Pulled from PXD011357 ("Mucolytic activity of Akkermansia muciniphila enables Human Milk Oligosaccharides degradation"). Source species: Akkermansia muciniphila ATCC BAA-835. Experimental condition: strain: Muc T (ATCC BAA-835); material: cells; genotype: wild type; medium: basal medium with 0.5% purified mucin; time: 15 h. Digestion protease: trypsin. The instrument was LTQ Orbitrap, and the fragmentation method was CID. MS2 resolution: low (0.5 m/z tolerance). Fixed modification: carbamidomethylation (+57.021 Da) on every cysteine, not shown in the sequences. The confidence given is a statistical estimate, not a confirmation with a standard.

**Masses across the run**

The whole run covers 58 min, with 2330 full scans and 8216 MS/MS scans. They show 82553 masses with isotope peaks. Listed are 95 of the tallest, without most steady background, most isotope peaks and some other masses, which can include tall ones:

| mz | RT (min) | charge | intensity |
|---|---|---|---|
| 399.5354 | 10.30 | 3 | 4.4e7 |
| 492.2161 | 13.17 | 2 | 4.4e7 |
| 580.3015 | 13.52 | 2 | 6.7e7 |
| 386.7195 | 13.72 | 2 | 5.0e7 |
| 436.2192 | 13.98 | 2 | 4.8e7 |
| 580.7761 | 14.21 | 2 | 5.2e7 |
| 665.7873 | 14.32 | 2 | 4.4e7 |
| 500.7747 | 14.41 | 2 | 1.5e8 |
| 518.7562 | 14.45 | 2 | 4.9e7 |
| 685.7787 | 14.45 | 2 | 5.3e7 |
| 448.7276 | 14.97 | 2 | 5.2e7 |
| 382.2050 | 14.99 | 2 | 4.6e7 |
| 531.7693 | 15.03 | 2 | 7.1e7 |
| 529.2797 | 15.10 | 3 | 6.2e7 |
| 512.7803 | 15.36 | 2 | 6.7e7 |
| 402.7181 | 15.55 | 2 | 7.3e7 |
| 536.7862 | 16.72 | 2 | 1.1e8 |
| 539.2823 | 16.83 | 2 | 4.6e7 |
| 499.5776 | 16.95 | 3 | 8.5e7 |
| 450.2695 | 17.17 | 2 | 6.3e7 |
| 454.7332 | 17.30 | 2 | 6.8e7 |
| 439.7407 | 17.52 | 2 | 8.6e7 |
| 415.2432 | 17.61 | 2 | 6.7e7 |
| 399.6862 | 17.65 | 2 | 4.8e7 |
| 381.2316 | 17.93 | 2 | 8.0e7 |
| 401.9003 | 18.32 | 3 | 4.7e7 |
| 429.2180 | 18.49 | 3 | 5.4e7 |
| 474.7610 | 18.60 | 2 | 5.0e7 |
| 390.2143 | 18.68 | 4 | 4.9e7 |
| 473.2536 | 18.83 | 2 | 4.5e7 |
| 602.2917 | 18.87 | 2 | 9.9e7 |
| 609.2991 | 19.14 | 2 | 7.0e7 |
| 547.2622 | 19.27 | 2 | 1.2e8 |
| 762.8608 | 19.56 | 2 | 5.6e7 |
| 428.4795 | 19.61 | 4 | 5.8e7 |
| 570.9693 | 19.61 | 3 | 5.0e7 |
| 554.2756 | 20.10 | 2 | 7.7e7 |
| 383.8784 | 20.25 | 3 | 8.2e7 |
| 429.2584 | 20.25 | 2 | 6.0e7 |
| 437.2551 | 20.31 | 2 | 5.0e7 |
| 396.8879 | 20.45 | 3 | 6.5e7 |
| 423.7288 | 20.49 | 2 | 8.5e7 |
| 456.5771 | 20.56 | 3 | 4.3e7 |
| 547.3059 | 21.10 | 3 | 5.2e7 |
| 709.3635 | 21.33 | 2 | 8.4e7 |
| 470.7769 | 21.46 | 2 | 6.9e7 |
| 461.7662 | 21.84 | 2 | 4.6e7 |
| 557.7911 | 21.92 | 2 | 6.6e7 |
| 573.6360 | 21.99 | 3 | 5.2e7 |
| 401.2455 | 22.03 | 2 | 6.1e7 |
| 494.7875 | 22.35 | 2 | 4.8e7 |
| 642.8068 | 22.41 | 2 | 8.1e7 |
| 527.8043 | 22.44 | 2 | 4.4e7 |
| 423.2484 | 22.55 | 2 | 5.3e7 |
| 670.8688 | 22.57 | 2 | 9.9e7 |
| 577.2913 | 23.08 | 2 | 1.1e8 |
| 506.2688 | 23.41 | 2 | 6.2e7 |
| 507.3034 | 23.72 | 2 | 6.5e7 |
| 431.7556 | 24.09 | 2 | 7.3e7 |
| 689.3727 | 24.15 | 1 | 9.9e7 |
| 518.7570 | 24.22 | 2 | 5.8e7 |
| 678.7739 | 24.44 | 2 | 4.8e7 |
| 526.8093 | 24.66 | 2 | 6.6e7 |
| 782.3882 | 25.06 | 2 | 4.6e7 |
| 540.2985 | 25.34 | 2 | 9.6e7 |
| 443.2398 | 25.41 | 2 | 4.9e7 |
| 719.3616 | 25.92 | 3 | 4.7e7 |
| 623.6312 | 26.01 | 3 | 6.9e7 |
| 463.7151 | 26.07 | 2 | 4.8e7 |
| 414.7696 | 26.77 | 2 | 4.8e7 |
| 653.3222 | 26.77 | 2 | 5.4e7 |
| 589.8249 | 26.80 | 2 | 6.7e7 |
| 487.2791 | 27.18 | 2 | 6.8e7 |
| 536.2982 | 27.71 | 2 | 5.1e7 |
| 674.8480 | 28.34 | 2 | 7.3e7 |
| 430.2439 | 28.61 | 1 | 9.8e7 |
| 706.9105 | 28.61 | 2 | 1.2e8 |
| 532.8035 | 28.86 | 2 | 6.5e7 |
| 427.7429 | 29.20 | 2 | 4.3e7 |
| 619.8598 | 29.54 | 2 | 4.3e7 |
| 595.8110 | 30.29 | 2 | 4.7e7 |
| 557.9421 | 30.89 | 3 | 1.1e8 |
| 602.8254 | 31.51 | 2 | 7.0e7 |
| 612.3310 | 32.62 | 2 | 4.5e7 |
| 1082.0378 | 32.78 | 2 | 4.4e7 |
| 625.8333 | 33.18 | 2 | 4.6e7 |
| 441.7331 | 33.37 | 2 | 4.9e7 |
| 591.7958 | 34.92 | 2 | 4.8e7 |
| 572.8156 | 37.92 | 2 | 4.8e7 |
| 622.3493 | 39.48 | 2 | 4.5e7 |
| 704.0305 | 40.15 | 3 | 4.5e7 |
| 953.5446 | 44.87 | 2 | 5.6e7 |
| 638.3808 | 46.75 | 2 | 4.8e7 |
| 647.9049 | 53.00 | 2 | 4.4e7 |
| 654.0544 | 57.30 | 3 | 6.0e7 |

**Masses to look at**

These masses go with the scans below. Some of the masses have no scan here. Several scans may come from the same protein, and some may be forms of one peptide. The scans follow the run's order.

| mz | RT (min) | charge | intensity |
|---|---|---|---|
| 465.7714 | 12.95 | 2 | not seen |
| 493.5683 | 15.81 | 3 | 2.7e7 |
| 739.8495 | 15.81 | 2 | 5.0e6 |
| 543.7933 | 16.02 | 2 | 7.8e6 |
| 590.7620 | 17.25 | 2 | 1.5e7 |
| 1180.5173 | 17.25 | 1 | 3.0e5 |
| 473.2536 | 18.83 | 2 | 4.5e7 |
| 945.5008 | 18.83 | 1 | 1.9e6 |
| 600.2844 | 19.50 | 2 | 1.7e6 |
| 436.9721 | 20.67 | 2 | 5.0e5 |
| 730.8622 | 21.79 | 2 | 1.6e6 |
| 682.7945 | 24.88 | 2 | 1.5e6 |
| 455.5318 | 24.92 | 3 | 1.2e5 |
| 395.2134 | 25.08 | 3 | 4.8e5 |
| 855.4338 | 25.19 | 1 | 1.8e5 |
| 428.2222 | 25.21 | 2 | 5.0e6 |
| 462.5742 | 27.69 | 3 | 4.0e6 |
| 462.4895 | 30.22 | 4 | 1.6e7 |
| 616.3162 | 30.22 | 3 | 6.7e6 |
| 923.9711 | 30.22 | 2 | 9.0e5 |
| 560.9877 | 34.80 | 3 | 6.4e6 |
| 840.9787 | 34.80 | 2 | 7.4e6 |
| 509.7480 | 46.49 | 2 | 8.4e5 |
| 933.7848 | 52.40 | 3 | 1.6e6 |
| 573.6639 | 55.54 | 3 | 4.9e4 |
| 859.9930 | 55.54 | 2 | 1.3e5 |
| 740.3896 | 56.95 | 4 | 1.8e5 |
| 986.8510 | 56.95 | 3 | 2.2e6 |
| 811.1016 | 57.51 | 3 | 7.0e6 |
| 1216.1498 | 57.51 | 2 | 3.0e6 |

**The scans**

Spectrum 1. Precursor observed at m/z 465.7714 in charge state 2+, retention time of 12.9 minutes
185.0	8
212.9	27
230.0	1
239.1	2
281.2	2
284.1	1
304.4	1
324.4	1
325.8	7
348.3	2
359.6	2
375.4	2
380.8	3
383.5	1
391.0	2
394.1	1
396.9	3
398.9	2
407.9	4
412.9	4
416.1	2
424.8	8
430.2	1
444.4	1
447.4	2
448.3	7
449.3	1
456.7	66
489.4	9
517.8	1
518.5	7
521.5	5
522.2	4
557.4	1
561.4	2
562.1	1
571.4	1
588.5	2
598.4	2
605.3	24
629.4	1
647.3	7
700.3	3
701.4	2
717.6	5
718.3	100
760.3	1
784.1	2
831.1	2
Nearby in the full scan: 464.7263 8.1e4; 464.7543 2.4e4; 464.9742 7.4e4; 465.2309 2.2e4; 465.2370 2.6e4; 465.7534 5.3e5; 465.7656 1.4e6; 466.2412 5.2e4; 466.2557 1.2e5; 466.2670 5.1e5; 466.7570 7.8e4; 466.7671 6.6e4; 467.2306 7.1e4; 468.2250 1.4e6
Ranked matches:
* VILSGGQEK	probable
Assignments: [(605.3, "y6"), (718.3, "y7"), (359.6, "y7++"), (212.9, "b2"), (700.3, "y7-H2O"), (185.0, "a2"), (456.7, "precursor-H2O++")]

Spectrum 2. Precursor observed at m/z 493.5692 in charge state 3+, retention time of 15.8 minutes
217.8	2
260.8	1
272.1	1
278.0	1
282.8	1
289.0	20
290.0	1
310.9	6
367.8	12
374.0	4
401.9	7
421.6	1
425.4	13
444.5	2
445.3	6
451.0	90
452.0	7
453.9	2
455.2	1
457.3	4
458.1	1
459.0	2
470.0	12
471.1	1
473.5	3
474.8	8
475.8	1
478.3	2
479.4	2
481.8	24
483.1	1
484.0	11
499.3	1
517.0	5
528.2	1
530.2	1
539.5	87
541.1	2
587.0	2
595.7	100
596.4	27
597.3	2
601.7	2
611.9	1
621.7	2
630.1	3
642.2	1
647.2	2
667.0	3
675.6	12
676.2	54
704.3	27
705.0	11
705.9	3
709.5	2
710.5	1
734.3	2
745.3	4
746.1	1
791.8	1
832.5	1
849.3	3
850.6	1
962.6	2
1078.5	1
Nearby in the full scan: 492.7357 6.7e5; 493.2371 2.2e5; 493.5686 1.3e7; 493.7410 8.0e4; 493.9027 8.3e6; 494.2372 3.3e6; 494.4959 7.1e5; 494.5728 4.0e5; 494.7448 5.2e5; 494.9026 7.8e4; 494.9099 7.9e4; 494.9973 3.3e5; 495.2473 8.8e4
Ranked matches:
* AGCLDIDSSDKAAR	confident
Assignments: [(445.3, "y4"), (734.3, "y7"), (367.8, "y7++"), (849.3, "y8"), (425.4, "y8++"), (962.6, "y9"), (481.8, "y9++"), (539.5, "y10++"), (595.7, "y11++"), (676.2, "y12++"), (704.3, "y13++"), (470.0, "y13+++"), (289.0, "b3"), (401.9, "b4"), (517.0, "b5"), (630.1, "b6"), (745.3, "b7"), (374.0, "a4"), (451.0, "y12+++ or b9-H2O++"), (746.1, "b7 isotope")]

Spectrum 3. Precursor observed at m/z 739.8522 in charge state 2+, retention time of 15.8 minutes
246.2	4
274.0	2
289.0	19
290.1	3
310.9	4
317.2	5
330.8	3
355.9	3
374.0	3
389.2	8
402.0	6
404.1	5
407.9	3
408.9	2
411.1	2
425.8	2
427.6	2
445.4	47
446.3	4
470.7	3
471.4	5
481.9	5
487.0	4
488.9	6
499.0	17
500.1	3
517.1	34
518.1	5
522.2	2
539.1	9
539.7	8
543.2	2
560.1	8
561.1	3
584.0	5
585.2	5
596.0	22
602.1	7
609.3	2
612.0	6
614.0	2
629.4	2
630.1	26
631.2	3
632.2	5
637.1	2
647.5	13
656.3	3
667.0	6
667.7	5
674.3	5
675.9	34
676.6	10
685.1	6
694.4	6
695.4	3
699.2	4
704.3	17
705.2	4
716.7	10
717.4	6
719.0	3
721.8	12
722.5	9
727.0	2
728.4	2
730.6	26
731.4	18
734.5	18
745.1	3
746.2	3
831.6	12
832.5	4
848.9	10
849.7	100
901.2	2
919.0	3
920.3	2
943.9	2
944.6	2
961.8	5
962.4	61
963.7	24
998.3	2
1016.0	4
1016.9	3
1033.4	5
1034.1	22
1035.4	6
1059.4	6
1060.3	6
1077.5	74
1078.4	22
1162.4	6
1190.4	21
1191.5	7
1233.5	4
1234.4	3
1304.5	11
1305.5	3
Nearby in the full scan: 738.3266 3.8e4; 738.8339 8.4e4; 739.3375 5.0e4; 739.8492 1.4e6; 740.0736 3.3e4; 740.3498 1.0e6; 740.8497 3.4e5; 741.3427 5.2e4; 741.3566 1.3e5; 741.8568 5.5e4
Same neutral mass as scan 2, at another charge and at about the same time. Shared peaks include scan 2's y4, y7, y8, y9, y10++, y11++, y12++ and y13++.
Ranked matches:
* AGCLDIDSSDKAAR	confident
Assignments: [(246.2, "y2"), (317.2, "y3"), (445.4, "y4"), (560.1, "y5"), (647.5, "y6"), (734.5, "y7"), (849.7, "y8"), (962.4, "y9"), (1077.5, "y10"), (539.1, "y10++"), (1190.4, "y11"), (596.0, "y11++"), (675.9, "y12++"), (704.3, "y13++"), (289.0, "b3"), (402.0, "b4"), (517.1, "b5"), (630.1, "b6"), (745.1, "b7"), (1162.4, "b11"), (1233.5, "b12"), (1304.5, "b13"), (543.2, "y5-NH3"), (1059.4, "y10-H2O"), (499.0, "b5-H2O"), (901.2, "b9-H2O"), (730.6, "precursor-H2O++"), (446.3, "y4 isotope"), (500.1, "b5-H2O isotope"), (518.1, "b5 isotope"), (561.1, "y5 isotope"), (631.2, "b6 isotope"), (1078.4, "y10 isotope"), (1191.5, "y11 isotope"), (1234.4, "b12 isotope"), (1305.5, "b13 isotope")]

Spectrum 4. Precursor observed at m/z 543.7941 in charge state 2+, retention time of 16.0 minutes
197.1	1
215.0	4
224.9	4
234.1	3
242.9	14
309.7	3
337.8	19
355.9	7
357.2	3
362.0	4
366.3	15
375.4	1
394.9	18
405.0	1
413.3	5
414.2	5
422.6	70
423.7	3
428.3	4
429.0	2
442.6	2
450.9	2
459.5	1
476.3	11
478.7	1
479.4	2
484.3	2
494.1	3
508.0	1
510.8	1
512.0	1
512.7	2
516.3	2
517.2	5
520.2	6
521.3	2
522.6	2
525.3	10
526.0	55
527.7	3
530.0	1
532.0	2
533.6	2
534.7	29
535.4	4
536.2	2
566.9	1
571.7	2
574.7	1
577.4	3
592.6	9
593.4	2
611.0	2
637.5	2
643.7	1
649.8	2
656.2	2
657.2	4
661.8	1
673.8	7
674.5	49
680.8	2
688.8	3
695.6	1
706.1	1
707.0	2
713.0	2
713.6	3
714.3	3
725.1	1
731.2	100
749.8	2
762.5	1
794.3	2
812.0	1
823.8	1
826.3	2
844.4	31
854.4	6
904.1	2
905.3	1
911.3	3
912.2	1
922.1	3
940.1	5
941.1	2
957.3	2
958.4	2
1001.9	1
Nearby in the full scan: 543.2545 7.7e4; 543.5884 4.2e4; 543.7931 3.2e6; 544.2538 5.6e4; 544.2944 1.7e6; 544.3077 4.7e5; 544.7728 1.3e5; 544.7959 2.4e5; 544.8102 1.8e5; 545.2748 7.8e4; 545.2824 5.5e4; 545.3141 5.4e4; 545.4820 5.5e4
Ranked matches:
* ELLGPTNSQK	confident
Assignments: [(362.0, "y3"), (476.3, "y4"), (674.5, "y6"), (337.8, "y6++"), (731.2, "y7"), (366.3, "y7++"), (844.4, "y8"), (422.6, "y8++"), (242.9, "b2"), (413.3, "b4"), (656.2, "y6-H2O"), (657.2, "y6-NH3"), (224.9, "b2-H2O"), (394.9, "b4-H2O"), (794.3, "b8-H2O"), (215.0, "a2"), (534.7, "precursor-H2O++")]

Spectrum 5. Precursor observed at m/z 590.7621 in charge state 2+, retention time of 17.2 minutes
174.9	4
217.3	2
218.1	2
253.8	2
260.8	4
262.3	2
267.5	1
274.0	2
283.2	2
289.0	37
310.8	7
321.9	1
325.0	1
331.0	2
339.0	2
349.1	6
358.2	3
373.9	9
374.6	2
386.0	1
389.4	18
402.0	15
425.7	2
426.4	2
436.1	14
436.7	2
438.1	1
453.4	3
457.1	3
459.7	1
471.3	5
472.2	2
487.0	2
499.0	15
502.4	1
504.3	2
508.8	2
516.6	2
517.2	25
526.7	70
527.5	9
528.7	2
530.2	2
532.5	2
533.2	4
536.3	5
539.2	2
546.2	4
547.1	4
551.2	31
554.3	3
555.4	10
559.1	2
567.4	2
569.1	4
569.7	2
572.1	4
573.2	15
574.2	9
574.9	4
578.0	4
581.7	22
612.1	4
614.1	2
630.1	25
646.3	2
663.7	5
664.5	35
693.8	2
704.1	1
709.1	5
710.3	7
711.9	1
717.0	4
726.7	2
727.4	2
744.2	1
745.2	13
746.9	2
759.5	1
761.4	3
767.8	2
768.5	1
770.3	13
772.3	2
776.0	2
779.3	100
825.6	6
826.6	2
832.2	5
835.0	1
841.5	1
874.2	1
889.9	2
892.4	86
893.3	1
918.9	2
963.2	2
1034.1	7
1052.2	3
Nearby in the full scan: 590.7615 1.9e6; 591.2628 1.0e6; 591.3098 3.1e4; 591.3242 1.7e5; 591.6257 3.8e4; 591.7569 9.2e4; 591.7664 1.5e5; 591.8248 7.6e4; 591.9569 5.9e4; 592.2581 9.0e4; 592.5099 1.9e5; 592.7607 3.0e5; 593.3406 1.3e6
Compared with scan 2, this peptide measures about 298.18 Da lighter. The peaks in common include scan 2's b3, b4, b5, b6 and b7. Moved by the same mass, divided by the ion's charge: that scan's y7 to 436.1 (y4 here), y8 to 551.2 (y5 here), y9 to 664.5 (y6 here), y12++ to 526.7 (y9++ here), y13++ to 555.4 (y10++ here).
Ranked matches:
* AGCLDIDSSDK	confident
Assignments: [(349.1, "y3"), (436.1, "y4"), (551.2, "y5"), (664.5, "y6"), (779.3, "y7"), (892.4, "y8"), (526.7, "y9++"), (555.4, "y10++"), (289.0, "b3"), (402.0, "b4"), (517.2, "b5"), (630.1, "b6"), (745.2, "b7"), (832.2, "b8"), (533.2, "y5-H2O"), (646.3, "y6-H2O"), (761.4, "y7-H2O"), (499.0, "b5-H2O"), (612.1, "b6-H2O"), (581.7, "precursor-H2O++"), (893.3, "y8 isotope")]

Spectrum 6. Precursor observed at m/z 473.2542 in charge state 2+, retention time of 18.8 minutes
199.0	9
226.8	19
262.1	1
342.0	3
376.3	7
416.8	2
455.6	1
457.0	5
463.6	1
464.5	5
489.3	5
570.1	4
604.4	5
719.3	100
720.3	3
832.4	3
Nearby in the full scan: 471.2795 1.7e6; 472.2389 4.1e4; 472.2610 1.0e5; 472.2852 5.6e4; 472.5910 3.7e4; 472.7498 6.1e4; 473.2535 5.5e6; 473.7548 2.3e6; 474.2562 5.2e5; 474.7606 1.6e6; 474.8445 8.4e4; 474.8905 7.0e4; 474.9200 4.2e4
Ranked matches:
* LIDDLNSR	confident
Assignments: [(262.1, "y2"), (376.3, "y3"), (489.3, "y4"), (604.4, "y5"), (719.3, "y6"), (832.4, "y7"), (226.8, "b2"), (342.0, "b3"), (457.0, "b4"), (570.1, "b5"), (199.0, "a2"), (464.5, "precursor-H2O++"), (720.3, "y6 isotope")]

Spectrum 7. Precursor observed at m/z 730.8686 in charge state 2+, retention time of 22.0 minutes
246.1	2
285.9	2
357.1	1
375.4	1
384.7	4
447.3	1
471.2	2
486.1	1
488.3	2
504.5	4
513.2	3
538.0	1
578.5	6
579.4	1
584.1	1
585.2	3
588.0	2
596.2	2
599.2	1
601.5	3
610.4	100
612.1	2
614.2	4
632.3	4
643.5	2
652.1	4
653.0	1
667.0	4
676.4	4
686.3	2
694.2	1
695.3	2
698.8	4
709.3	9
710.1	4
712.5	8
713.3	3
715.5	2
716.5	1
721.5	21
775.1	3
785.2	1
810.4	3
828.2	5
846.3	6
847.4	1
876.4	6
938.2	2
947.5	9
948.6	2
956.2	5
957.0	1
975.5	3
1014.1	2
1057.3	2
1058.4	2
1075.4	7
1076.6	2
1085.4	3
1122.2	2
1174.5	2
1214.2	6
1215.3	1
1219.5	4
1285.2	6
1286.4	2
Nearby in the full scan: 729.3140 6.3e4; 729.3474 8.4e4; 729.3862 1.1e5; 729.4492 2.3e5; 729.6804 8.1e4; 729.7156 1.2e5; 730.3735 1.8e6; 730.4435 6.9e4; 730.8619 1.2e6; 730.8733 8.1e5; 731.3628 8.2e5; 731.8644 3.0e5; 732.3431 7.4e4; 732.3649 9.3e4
Ranked matches:
* AGIPM[Oxidation]VTVNDSGGAR	probable
Assignments: [(676.4, "y7"), (876.4, "y9"), (975.5, "y10"), (488.3, "y10++"), (1219.5, "y12"), (610.4, "y12++"), (667.0, "y13++"), (695.3, "y14++"), (585.2, "b6"), (721.5, "precursor-H2O++")]

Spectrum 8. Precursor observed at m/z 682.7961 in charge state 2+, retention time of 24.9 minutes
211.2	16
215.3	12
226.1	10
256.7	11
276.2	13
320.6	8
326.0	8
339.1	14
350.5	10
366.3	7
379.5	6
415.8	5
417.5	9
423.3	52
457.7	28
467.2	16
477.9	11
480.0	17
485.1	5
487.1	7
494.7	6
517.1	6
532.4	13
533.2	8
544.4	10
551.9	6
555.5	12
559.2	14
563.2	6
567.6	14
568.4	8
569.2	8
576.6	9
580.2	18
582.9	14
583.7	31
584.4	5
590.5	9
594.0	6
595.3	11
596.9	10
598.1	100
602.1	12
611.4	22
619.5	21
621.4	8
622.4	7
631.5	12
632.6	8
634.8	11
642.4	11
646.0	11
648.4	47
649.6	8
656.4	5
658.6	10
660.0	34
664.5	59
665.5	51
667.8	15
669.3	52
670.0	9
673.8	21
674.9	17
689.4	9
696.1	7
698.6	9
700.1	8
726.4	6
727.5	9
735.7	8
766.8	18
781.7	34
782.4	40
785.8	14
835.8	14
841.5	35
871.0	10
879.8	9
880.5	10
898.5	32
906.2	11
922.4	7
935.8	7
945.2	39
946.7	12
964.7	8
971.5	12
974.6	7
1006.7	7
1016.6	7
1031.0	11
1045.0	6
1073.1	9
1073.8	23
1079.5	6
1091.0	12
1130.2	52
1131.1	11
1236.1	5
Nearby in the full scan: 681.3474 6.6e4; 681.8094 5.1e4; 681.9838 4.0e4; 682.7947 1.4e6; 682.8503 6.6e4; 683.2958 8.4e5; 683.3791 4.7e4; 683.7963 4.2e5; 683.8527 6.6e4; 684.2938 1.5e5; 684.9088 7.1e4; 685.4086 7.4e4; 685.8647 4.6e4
Ranked matches:
* AYGGAYIAMCCK	confident
Assignments: [(467.2, "y3"), (598.1, "y4"), (669.3, "y5"), (782.4, "y6"), (945.2, "y7"), (1016.6, "y8"), (1130.2, "y10"), (898.5, "b9"), (580.2, "y4-H2O"), (880.5, "b9-H2O"), (673.8, "precursor-H2O++"), (1131.1, "y10 isotope")]

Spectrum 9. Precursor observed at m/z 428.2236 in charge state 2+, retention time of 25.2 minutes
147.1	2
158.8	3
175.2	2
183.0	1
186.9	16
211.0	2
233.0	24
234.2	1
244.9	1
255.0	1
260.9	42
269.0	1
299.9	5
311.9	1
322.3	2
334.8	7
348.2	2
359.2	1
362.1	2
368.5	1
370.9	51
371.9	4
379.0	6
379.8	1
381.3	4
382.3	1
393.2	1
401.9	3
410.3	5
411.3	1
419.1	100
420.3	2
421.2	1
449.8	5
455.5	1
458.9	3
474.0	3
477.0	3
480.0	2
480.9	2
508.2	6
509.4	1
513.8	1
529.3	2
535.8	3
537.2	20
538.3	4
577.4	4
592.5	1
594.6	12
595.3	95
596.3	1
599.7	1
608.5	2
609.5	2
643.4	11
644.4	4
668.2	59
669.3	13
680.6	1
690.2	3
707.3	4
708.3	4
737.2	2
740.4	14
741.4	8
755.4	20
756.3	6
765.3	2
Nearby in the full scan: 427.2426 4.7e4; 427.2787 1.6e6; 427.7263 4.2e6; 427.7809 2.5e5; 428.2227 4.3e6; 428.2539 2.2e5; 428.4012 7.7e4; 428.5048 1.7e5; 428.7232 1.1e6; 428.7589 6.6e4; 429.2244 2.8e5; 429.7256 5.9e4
Ranked matches:
* FLSEGFR	confident
Assignments: [(322.3, "y2"), (508.2, "y4"), (595.3, "y5"), (708.3, "y6"), (348.2, "b3"), (362.1, "y3-NH3"), (690.2, "y6-H2O"), (419.1, "precursor-H2O++"), (509.4, "y4 isotope"), (596.3, "y5 isotope")]

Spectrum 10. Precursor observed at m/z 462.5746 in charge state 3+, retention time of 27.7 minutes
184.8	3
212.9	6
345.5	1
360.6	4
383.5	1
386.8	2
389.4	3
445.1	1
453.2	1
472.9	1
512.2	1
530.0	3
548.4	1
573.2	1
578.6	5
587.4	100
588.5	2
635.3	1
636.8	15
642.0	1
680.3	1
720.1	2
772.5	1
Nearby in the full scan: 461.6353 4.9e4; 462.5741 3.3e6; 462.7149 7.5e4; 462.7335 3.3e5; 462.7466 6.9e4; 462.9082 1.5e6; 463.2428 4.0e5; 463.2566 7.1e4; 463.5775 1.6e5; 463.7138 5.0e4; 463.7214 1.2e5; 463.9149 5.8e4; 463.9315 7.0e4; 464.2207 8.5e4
Ranked matches:
* LVDNGDFLEVHK	confident
Assignments: [(386.8, "y6++"), (530.0, "y9++"), (587.4, "y10++"), (636.8, "y11++")]

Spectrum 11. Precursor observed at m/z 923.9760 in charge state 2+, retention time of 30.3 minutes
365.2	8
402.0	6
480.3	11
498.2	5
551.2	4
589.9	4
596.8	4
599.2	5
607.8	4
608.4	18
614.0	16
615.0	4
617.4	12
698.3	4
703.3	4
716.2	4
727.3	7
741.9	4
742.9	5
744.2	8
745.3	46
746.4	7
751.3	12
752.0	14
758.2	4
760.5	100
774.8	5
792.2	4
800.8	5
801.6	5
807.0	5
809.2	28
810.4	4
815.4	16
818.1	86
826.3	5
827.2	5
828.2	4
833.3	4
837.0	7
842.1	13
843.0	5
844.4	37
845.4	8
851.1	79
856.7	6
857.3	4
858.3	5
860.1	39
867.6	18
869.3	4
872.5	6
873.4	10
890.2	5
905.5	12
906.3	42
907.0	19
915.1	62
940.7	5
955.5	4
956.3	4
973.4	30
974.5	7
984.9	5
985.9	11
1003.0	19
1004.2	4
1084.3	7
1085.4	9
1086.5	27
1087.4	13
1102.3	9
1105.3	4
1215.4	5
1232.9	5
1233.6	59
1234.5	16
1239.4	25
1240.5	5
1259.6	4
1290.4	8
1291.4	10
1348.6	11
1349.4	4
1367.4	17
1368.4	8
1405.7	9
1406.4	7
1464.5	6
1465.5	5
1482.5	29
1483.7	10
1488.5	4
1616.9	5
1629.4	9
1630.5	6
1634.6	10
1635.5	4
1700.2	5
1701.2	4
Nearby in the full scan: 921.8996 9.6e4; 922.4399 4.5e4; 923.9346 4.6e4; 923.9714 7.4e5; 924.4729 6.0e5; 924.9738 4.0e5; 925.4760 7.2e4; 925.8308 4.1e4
Against scan 10, this peptide measures about 461.24 Da heavier. Moved by the same mass, divided by the ion's charge: scan 10's y6++ to 617.4 (y10++ here), y9++ to 760.5 (y13++ here), y10++ to 818.1 (y14++ here), y11++ to 867.6 (y15++ here).
Ranked matches:
* LVDNGDFLEVHKDFAK	confident
Assignments: [(365.2, "y3"), (480.3, "y4"), (745.3, "y6"), (844.4, "y7"), (973.4, "y8"), (1086.5, "y9"), (1233.6, "y10"), (617.4, "y10++"), (1348.6, "y11"), (1405.7, "y12"), (703.3, "y12++"), (760.5, "y13++"), (1634.6, "y14"), (818.1, "y14++"), (867.6, "y15++"), (614.0, "b6"), (1102.3, "b10"), (1239.4, "b11"), (1367.4, "b12"), (1482.5, "b13"), (815.4, "b14++"), (851.1, "b15++"), (727.3, "y6-H2O"), (826.3, "y7-H2O"), (955.5, "y8-H2O"), (751.3, "y13-H2O++"), (744.2, "b7-NH3"), (857.3, "b8-NH3"), (1084.3, "b10-H2O"), (1085.4, "b10-NH3"), (1464.5, "b13-H2O"), (608.4, "y5 or y10-H2O++"), (915.1, "precursor-H2O++"), (615.0, "b6 isotope"), (746.4, "y6 isotope"), (845.4, "y7 isotope"), (974.5, "y8 isotope"), (1087.4, "y9 isotope"), (1234.5, "y10 isotope"), (1240.5, "b11 isotope"), (1349.4, "y11 isotope"), (1368.4, "b12 isotope"), (1483.7, "b13 isotope"), (1635.5, "y14 isotope")]

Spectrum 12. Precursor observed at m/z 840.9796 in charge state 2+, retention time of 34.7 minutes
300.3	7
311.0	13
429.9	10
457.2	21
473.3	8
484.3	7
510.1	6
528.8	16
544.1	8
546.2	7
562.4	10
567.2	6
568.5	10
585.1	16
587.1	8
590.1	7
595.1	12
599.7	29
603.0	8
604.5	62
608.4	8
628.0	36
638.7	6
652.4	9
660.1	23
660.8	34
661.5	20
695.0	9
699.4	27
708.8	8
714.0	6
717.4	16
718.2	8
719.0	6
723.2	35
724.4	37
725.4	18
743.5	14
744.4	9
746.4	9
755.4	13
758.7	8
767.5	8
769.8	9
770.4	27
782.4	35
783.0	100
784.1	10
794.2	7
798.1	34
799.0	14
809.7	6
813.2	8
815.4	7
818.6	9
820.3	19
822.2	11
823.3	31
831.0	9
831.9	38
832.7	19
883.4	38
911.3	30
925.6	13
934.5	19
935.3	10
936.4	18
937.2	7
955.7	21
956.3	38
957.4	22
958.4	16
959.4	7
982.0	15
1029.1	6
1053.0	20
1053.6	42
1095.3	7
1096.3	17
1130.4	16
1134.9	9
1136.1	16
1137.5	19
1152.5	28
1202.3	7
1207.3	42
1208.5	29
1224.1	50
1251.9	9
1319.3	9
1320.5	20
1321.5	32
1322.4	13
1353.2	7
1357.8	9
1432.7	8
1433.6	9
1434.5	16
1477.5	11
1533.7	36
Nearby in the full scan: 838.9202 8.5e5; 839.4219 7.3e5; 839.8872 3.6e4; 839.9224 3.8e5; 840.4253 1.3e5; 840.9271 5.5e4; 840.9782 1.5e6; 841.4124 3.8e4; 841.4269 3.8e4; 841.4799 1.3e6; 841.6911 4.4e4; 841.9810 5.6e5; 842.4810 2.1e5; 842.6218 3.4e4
Ranked matches:
* ICGVVVGIIANQPNVK	confident
Assignments: [(457.2, "y4"), (585.1, "y5"), (699.4, "y6"), (770.4, "y7"), (883.4, "y8"), (1053.6, "y10"), (1152.5, "y11"), (429.9, "b4"), (628.0, "b6"), (911.3, "b9"), (1096.3, "b11"), (1321.5, "b13"), (567.2, "y5-H2O"), (831.9, "precursor-H2O++"), (1322.4, "b13 isotope")]

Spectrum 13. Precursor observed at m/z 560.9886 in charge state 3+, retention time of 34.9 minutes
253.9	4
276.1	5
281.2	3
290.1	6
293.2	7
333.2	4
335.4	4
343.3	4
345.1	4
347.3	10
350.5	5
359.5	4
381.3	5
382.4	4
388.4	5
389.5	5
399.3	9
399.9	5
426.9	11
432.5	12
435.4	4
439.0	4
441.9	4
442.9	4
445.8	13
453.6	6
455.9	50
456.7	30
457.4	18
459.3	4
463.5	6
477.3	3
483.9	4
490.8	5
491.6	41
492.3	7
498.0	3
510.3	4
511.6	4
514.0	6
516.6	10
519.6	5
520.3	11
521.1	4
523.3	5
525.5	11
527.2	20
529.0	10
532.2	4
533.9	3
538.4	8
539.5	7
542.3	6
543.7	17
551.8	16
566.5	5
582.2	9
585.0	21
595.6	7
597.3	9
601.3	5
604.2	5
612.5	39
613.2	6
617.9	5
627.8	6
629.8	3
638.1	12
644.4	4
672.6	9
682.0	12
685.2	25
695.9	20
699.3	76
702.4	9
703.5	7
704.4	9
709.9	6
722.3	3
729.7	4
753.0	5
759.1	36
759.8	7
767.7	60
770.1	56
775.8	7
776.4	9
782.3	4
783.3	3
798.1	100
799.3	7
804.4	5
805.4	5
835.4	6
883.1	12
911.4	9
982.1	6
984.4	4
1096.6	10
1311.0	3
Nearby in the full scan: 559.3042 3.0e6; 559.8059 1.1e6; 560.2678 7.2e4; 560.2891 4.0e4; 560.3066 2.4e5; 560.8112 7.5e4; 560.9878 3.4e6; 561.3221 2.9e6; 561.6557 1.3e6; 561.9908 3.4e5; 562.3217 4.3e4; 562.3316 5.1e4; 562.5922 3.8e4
Same neutral mass as scan 12, at another charge and at about the same time. Shared peaks include scan 12's b9, b11, y5, y6, y7 and y8.
Ranked matches:
* ICGVVVGIIANQPNVK	confident
Assignments: [(585.0, "y5"), (699.3, "y6"), (770.1, "y7"), (883.1, "y8"), (527.2, "y10++"), (704.4, "y14++"), (529.0, "b5"), (685.2, "b7"), (798.1, "b8"), (911.4, "b9"), (455.9, "b9++"), (491.6, "b10++"), (1096.6, "b11"), (612.5, "b12++"), (767.7, "b15++"), (682.0, "y6-NH3"), (759.1, "b15-H2O++"), (799.3, "b8 isotope")]

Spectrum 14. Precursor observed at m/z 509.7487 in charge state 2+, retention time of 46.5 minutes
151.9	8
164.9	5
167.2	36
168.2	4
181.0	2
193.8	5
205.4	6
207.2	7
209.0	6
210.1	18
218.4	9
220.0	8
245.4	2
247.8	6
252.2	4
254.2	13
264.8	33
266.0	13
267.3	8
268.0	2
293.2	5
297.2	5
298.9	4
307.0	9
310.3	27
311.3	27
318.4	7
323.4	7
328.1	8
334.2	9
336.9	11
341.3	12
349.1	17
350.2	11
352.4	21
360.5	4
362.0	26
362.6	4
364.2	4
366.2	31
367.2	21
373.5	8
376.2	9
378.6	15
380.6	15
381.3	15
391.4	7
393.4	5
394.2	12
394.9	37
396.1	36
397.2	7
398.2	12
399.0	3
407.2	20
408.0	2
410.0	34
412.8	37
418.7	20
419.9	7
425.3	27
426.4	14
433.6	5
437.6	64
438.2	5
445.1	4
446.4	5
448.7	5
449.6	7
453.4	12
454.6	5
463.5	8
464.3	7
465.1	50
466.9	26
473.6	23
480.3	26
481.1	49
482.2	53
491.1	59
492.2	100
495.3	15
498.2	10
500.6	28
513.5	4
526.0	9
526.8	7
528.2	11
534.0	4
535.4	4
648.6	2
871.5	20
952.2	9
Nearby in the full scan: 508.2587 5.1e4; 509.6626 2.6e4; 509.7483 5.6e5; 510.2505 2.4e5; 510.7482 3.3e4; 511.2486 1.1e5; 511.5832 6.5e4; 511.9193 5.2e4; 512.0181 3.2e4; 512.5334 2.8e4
Ranked matches: unknown

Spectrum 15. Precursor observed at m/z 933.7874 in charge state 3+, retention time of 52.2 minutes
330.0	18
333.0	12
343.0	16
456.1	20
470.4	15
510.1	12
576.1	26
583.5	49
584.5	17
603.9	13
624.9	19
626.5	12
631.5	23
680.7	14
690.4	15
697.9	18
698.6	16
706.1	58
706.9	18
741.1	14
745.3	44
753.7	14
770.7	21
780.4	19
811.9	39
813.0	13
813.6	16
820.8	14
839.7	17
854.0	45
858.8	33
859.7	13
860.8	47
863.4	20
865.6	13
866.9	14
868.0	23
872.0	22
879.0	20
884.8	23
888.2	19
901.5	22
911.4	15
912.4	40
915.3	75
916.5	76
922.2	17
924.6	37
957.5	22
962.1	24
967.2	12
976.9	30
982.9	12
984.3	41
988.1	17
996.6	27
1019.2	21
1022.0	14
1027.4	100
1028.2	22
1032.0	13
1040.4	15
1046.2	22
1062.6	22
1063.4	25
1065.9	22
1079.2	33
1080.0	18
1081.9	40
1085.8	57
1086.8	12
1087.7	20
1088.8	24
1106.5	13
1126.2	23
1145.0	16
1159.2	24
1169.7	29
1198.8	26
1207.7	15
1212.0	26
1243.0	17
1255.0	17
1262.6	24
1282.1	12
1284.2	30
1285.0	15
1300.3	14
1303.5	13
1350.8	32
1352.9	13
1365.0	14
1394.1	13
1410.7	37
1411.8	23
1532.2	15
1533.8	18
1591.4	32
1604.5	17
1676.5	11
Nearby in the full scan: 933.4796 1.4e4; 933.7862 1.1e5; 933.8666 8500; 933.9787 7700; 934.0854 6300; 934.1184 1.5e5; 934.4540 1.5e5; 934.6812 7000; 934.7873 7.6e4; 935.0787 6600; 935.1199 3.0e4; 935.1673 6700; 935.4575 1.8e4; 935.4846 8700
Ranked matches:
* EAFYNPYVAAGMGQITEVINPEETR	probable
Assignments: [(745.3, "y6"), (957.5, "y8"), (1145.0, "y21++"), (1300.3, "y23++"), (984.3, "b8"), (922.2, "b17++"), (1028.2, "b19++"), (1262.6, "b23++"), (1019.2, "b19-H2O++")]

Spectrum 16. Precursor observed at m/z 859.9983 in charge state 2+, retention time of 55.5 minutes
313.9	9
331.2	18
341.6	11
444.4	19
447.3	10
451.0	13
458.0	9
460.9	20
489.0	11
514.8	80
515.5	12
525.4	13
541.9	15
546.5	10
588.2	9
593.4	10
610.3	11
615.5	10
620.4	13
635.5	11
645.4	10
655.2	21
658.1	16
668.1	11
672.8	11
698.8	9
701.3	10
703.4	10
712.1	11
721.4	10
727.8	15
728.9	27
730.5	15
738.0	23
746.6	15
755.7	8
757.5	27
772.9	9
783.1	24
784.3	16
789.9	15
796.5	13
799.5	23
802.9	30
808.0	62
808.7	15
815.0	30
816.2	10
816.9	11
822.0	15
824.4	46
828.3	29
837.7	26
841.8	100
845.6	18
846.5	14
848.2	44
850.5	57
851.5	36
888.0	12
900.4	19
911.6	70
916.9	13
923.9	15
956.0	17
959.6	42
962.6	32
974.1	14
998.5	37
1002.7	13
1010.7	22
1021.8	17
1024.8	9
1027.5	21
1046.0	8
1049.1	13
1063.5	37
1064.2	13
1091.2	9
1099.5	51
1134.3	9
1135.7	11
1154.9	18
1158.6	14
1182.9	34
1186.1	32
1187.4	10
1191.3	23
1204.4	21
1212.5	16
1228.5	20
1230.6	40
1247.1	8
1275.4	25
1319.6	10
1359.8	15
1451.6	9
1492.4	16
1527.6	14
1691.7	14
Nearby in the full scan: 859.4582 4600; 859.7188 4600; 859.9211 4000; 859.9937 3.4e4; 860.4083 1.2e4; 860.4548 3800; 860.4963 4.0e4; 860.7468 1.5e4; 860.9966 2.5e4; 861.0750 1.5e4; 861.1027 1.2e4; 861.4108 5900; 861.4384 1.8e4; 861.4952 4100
Ranked matches:
* LLDFMTSSPVIAIALK	confident
Assignments: [(331.2, "y3"), (824.4, "y8"), (911.6, "y9"), (998.5, "y10"), (1099.5, "y11"), (1230.6, "y12"), (489.0, "b4"), (1275.4, "b12"), (610.3, "y6-H2O"), (850.5, "precursor-H2O++")]

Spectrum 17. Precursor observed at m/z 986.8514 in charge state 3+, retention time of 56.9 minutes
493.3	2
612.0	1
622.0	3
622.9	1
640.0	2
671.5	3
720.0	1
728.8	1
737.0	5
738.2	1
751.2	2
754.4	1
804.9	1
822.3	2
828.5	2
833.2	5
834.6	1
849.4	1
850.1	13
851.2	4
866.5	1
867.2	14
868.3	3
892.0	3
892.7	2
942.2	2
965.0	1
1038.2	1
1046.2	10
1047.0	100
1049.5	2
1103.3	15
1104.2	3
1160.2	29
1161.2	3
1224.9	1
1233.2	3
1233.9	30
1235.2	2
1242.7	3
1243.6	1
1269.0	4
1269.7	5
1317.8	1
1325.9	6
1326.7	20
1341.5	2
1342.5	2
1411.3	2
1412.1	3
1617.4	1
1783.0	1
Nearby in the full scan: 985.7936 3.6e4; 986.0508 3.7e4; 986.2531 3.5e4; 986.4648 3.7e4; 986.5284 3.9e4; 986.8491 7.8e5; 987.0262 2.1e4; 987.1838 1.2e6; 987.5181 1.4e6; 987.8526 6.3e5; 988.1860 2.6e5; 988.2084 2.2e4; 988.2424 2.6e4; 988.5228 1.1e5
Ranked matches:
* FCNAFNIPLVNLVDVPGFLPGKNQER	probable
Assignments: [(1242.7, "y11"), (1341.5, "y12"), (671.5, "y12++"), (892.0, "y16++"), (1047.0, "y19++"), (1103.3, "y20++"), (1160.2, "y21++"), (1233.9, "y22++"), (1269.0, "y23++"), (1326.7, "y24++"), (867.2, "b7"), (737.0, "b6-NH3"), (850.1, "b15-H2O++ or b7-NH3"), (738.2, "b6-NH3 isotope"), (868.3, "b7 isotope"), (1243.6, "y11 isotope"), (1342.5, "y12 isotope")]

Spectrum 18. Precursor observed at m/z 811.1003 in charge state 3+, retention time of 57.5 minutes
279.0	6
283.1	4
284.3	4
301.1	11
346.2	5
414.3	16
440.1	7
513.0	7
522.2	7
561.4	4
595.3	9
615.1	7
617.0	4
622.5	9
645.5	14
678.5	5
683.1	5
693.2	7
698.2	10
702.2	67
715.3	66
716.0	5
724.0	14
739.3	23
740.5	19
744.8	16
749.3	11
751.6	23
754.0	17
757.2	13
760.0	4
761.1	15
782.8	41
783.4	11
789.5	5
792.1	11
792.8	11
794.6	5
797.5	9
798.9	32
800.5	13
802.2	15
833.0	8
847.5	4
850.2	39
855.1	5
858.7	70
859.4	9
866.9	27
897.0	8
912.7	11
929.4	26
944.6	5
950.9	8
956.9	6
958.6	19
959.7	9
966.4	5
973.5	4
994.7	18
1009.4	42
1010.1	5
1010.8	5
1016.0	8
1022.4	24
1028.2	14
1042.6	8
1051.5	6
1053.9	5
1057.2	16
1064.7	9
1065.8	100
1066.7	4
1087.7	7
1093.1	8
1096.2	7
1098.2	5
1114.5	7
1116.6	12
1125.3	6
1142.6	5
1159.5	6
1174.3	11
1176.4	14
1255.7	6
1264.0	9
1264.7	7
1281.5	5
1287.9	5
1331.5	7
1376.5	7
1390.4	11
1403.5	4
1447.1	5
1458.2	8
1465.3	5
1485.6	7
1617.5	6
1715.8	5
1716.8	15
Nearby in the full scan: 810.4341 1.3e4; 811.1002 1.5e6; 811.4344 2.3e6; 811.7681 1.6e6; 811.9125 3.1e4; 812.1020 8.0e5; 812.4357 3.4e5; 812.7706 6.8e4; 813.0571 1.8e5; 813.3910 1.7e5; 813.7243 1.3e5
Ranked matches:
* FCNAFNIPLVNLVDVPGFLPGK	confident
Assignments: [(301.1, "y3"), (414.3, "y4"), (561.4, "y5"), (715.3, "y7"), (929.4, "y9"), (1028.2, "y10"), (1255.7, "y12"), (782.8, "y15++"), (897.0, "y17++"), (1142.6, "y21++"), (754.0, "b6"), (1176.4, "b10"), (645.5, "b11++"), (1403.5, "b12"), (702.2, "b12++"), (751.6, "b13++"), (1617.5, "b14"), (1716.8, "b15"), (858.7, "b15++"), (1009.4, "b18++"), (1065.8, "b19++"), (1114.5, "b20++"), (283.1, "y3-H2O"), (698.2, "y7-NH3"), (693.2, "b12-H2O++"), (1485.6, "b13-NH3"), (1057.2, "b19-H2O++"), (850.2, "b7-NH3 or b15-H2O++")]

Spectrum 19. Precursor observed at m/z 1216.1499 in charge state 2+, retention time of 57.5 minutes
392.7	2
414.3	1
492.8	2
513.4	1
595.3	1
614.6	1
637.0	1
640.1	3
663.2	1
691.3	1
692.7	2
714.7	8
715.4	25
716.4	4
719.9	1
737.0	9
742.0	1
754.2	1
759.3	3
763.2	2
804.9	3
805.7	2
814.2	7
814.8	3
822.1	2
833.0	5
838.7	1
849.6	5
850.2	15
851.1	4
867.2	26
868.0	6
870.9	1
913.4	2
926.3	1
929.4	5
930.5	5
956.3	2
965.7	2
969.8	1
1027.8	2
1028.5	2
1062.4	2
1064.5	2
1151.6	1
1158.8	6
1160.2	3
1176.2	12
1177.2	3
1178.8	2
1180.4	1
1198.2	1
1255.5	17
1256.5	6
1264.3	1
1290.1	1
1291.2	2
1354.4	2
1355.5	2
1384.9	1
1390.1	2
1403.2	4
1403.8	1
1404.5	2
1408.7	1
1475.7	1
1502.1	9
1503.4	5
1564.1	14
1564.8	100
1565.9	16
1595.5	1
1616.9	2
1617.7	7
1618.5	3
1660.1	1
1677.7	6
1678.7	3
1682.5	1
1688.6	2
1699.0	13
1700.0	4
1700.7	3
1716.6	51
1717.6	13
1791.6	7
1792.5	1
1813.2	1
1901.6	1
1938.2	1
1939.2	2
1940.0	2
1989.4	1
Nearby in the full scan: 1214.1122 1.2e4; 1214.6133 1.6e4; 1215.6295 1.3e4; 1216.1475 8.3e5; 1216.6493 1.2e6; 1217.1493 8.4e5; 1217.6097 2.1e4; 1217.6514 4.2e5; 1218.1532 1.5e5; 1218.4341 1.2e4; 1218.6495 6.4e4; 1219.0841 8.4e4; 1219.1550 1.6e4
The same neutral mass as scan 18, at another charge and at about the same time. Recurring here: that scan's b10, b14, b15, y7, y9 and y12.
Ranked matches:
* FCNAFNIPLVNLVDVPGFLPGK	confident
Assignments: [(715.4, "y7"), (814.2, "y8"), (929.4, "y9"), (1255.5, "y12"), (1564.8, "y15"), (1677.7, "y16"), (640.1, "b5"), (867.2, "b7"), (1176.2, "b10"), (1617.7, "b14"), (1716.6, "b15"), (737.0, "b6-NH3"), (850.2, "b7-NH3"), (1688.6, "a15"), (716.4, "y7 isotope"), (851.1, "b7-NH3 isotope"), (868.0, "b7 isotope"), (1177.2, "b10 isotope"), (1256.5, "y12 isotope"), (1565.9, "y15 isotope"), (1618.5, "b14 isotope"), (1678.7, "y16 isotope"), (1717.6, "b15 isotope")]

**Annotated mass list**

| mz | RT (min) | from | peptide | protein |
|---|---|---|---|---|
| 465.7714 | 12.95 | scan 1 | VILSGGQEK | Carboxyl transferase (B2UM96) |
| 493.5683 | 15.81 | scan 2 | AGCLDIDSSDKAAR | Carboxyl transferase (B2UM96) |
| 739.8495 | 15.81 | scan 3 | AGCLDIDSSDKAAR | Carboxyl transferase (B2UM96) |
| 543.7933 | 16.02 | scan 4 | ELLGPTNSQK | nucleoside-diphosphate kinase (B2ULL3) |
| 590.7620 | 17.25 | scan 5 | AGCLDIDSSDK | Carboxyl transferase (B2UM96) |
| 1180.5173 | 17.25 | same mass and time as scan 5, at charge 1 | AGCLDIDSSDK | Carboxyl transferase (B2UM96) |
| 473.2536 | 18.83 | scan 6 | LIDDLNSR | Carboxyl transferase (B2UM96) |
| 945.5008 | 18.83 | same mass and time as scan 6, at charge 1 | LIDDLNSR | Carboxyl transferase (B2UM96) |
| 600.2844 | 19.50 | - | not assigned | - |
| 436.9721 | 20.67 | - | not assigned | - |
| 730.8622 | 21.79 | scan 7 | AGIPM[Oxidation]VTVNDSGGAR | Carboxyl transferase (B2UM96) |
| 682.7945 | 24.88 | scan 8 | AYGGAYIAMCCK | Carboxyl transferase (B2UM96) |
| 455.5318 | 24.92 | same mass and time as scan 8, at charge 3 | AYGGAYIAMCCK | Carboxyl transferase (B2UM96) |
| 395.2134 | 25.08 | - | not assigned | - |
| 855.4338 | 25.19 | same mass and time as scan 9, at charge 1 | FLSEGFR | nucleoside-diphosphate kinase (B2ULL3) |
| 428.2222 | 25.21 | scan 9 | FLSEGFR | nucleoside-diphosphate kinase (B2ULL3) |
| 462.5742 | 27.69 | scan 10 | LVDNGDFLEVHK | Carboxyl transferase (B2UM96) |
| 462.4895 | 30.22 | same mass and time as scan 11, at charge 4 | LVDNGDFLEVHKDFAK | Carboxyl transferase (B2UM96) |
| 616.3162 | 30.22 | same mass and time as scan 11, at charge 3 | LVDNGDFLEVHKDFAK | Carboxyl transferase (B2UM96) |
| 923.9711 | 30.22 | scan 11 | LVDNGDFLEVHKDFAK | Carboxyl transferase (B2UM96) |
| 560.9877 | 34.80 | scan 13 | ICGVVVGIIANQPNVK | Carboxyl transferase (B2UM96) |
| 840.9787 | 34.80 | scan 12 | ICGVVVGIIANQPNVK | Carboxyl transferase (B2UM96) |
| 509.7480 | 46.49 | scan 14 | not assigned | - |
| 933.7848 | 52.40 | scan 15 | EAFYNPYVAAGMGQITEVINPEETR | Carboxyl transferase (B2UM96) |
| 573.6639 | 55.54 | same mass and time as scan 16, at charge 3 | LLDFMTSSPVIAIALK | nucleoside-diphosphate kinase (B2ULL3) |
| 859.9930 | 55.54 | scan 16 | LLDFMTSSPVIAIALK | nucleoside-diphosphate kinase (B2ULL3) |
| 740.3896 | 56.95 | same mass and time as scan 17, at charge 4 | FCNAFNIPLVNLVDVPGFLPGKNQER | Carboxyl transferase (B2UM96) |
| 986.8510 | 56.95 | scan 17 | FCNAFNIPLVNLVDVPGFLPGKNQER | Carboxyl transferase (B2UM96) |
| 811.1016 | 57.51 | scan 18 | FCNAFNIPLVNLVDVPGFLPGK | Carboxyl transferase (B2UM96) |
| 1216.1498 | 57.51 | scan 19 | FCNAFNIPLVNLVDVPGFLPGK | Carboxyl transferase (B2UM96) |

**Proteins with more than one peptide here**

- Scans 1, 2, 3, 5, 6, 7, 8, 10, 11, 12, 13, 15, 17, 18 and 19: 12 peptides of Carboxyl transferase (Amuc_0201, B2UM96). These scans cover residues 7-14, 18-26, 121-135, 294-309, 318-347, 351-376, 405-416 and 470-494 of its 521 residues.
- Scans 4, 9 and 16: 3 peptides of nucleoside-diphosphate kinase (Amuc_1580, B2ULL3). These scans cover residues 30-36, 71-86 and 96-105 of its 151 residues.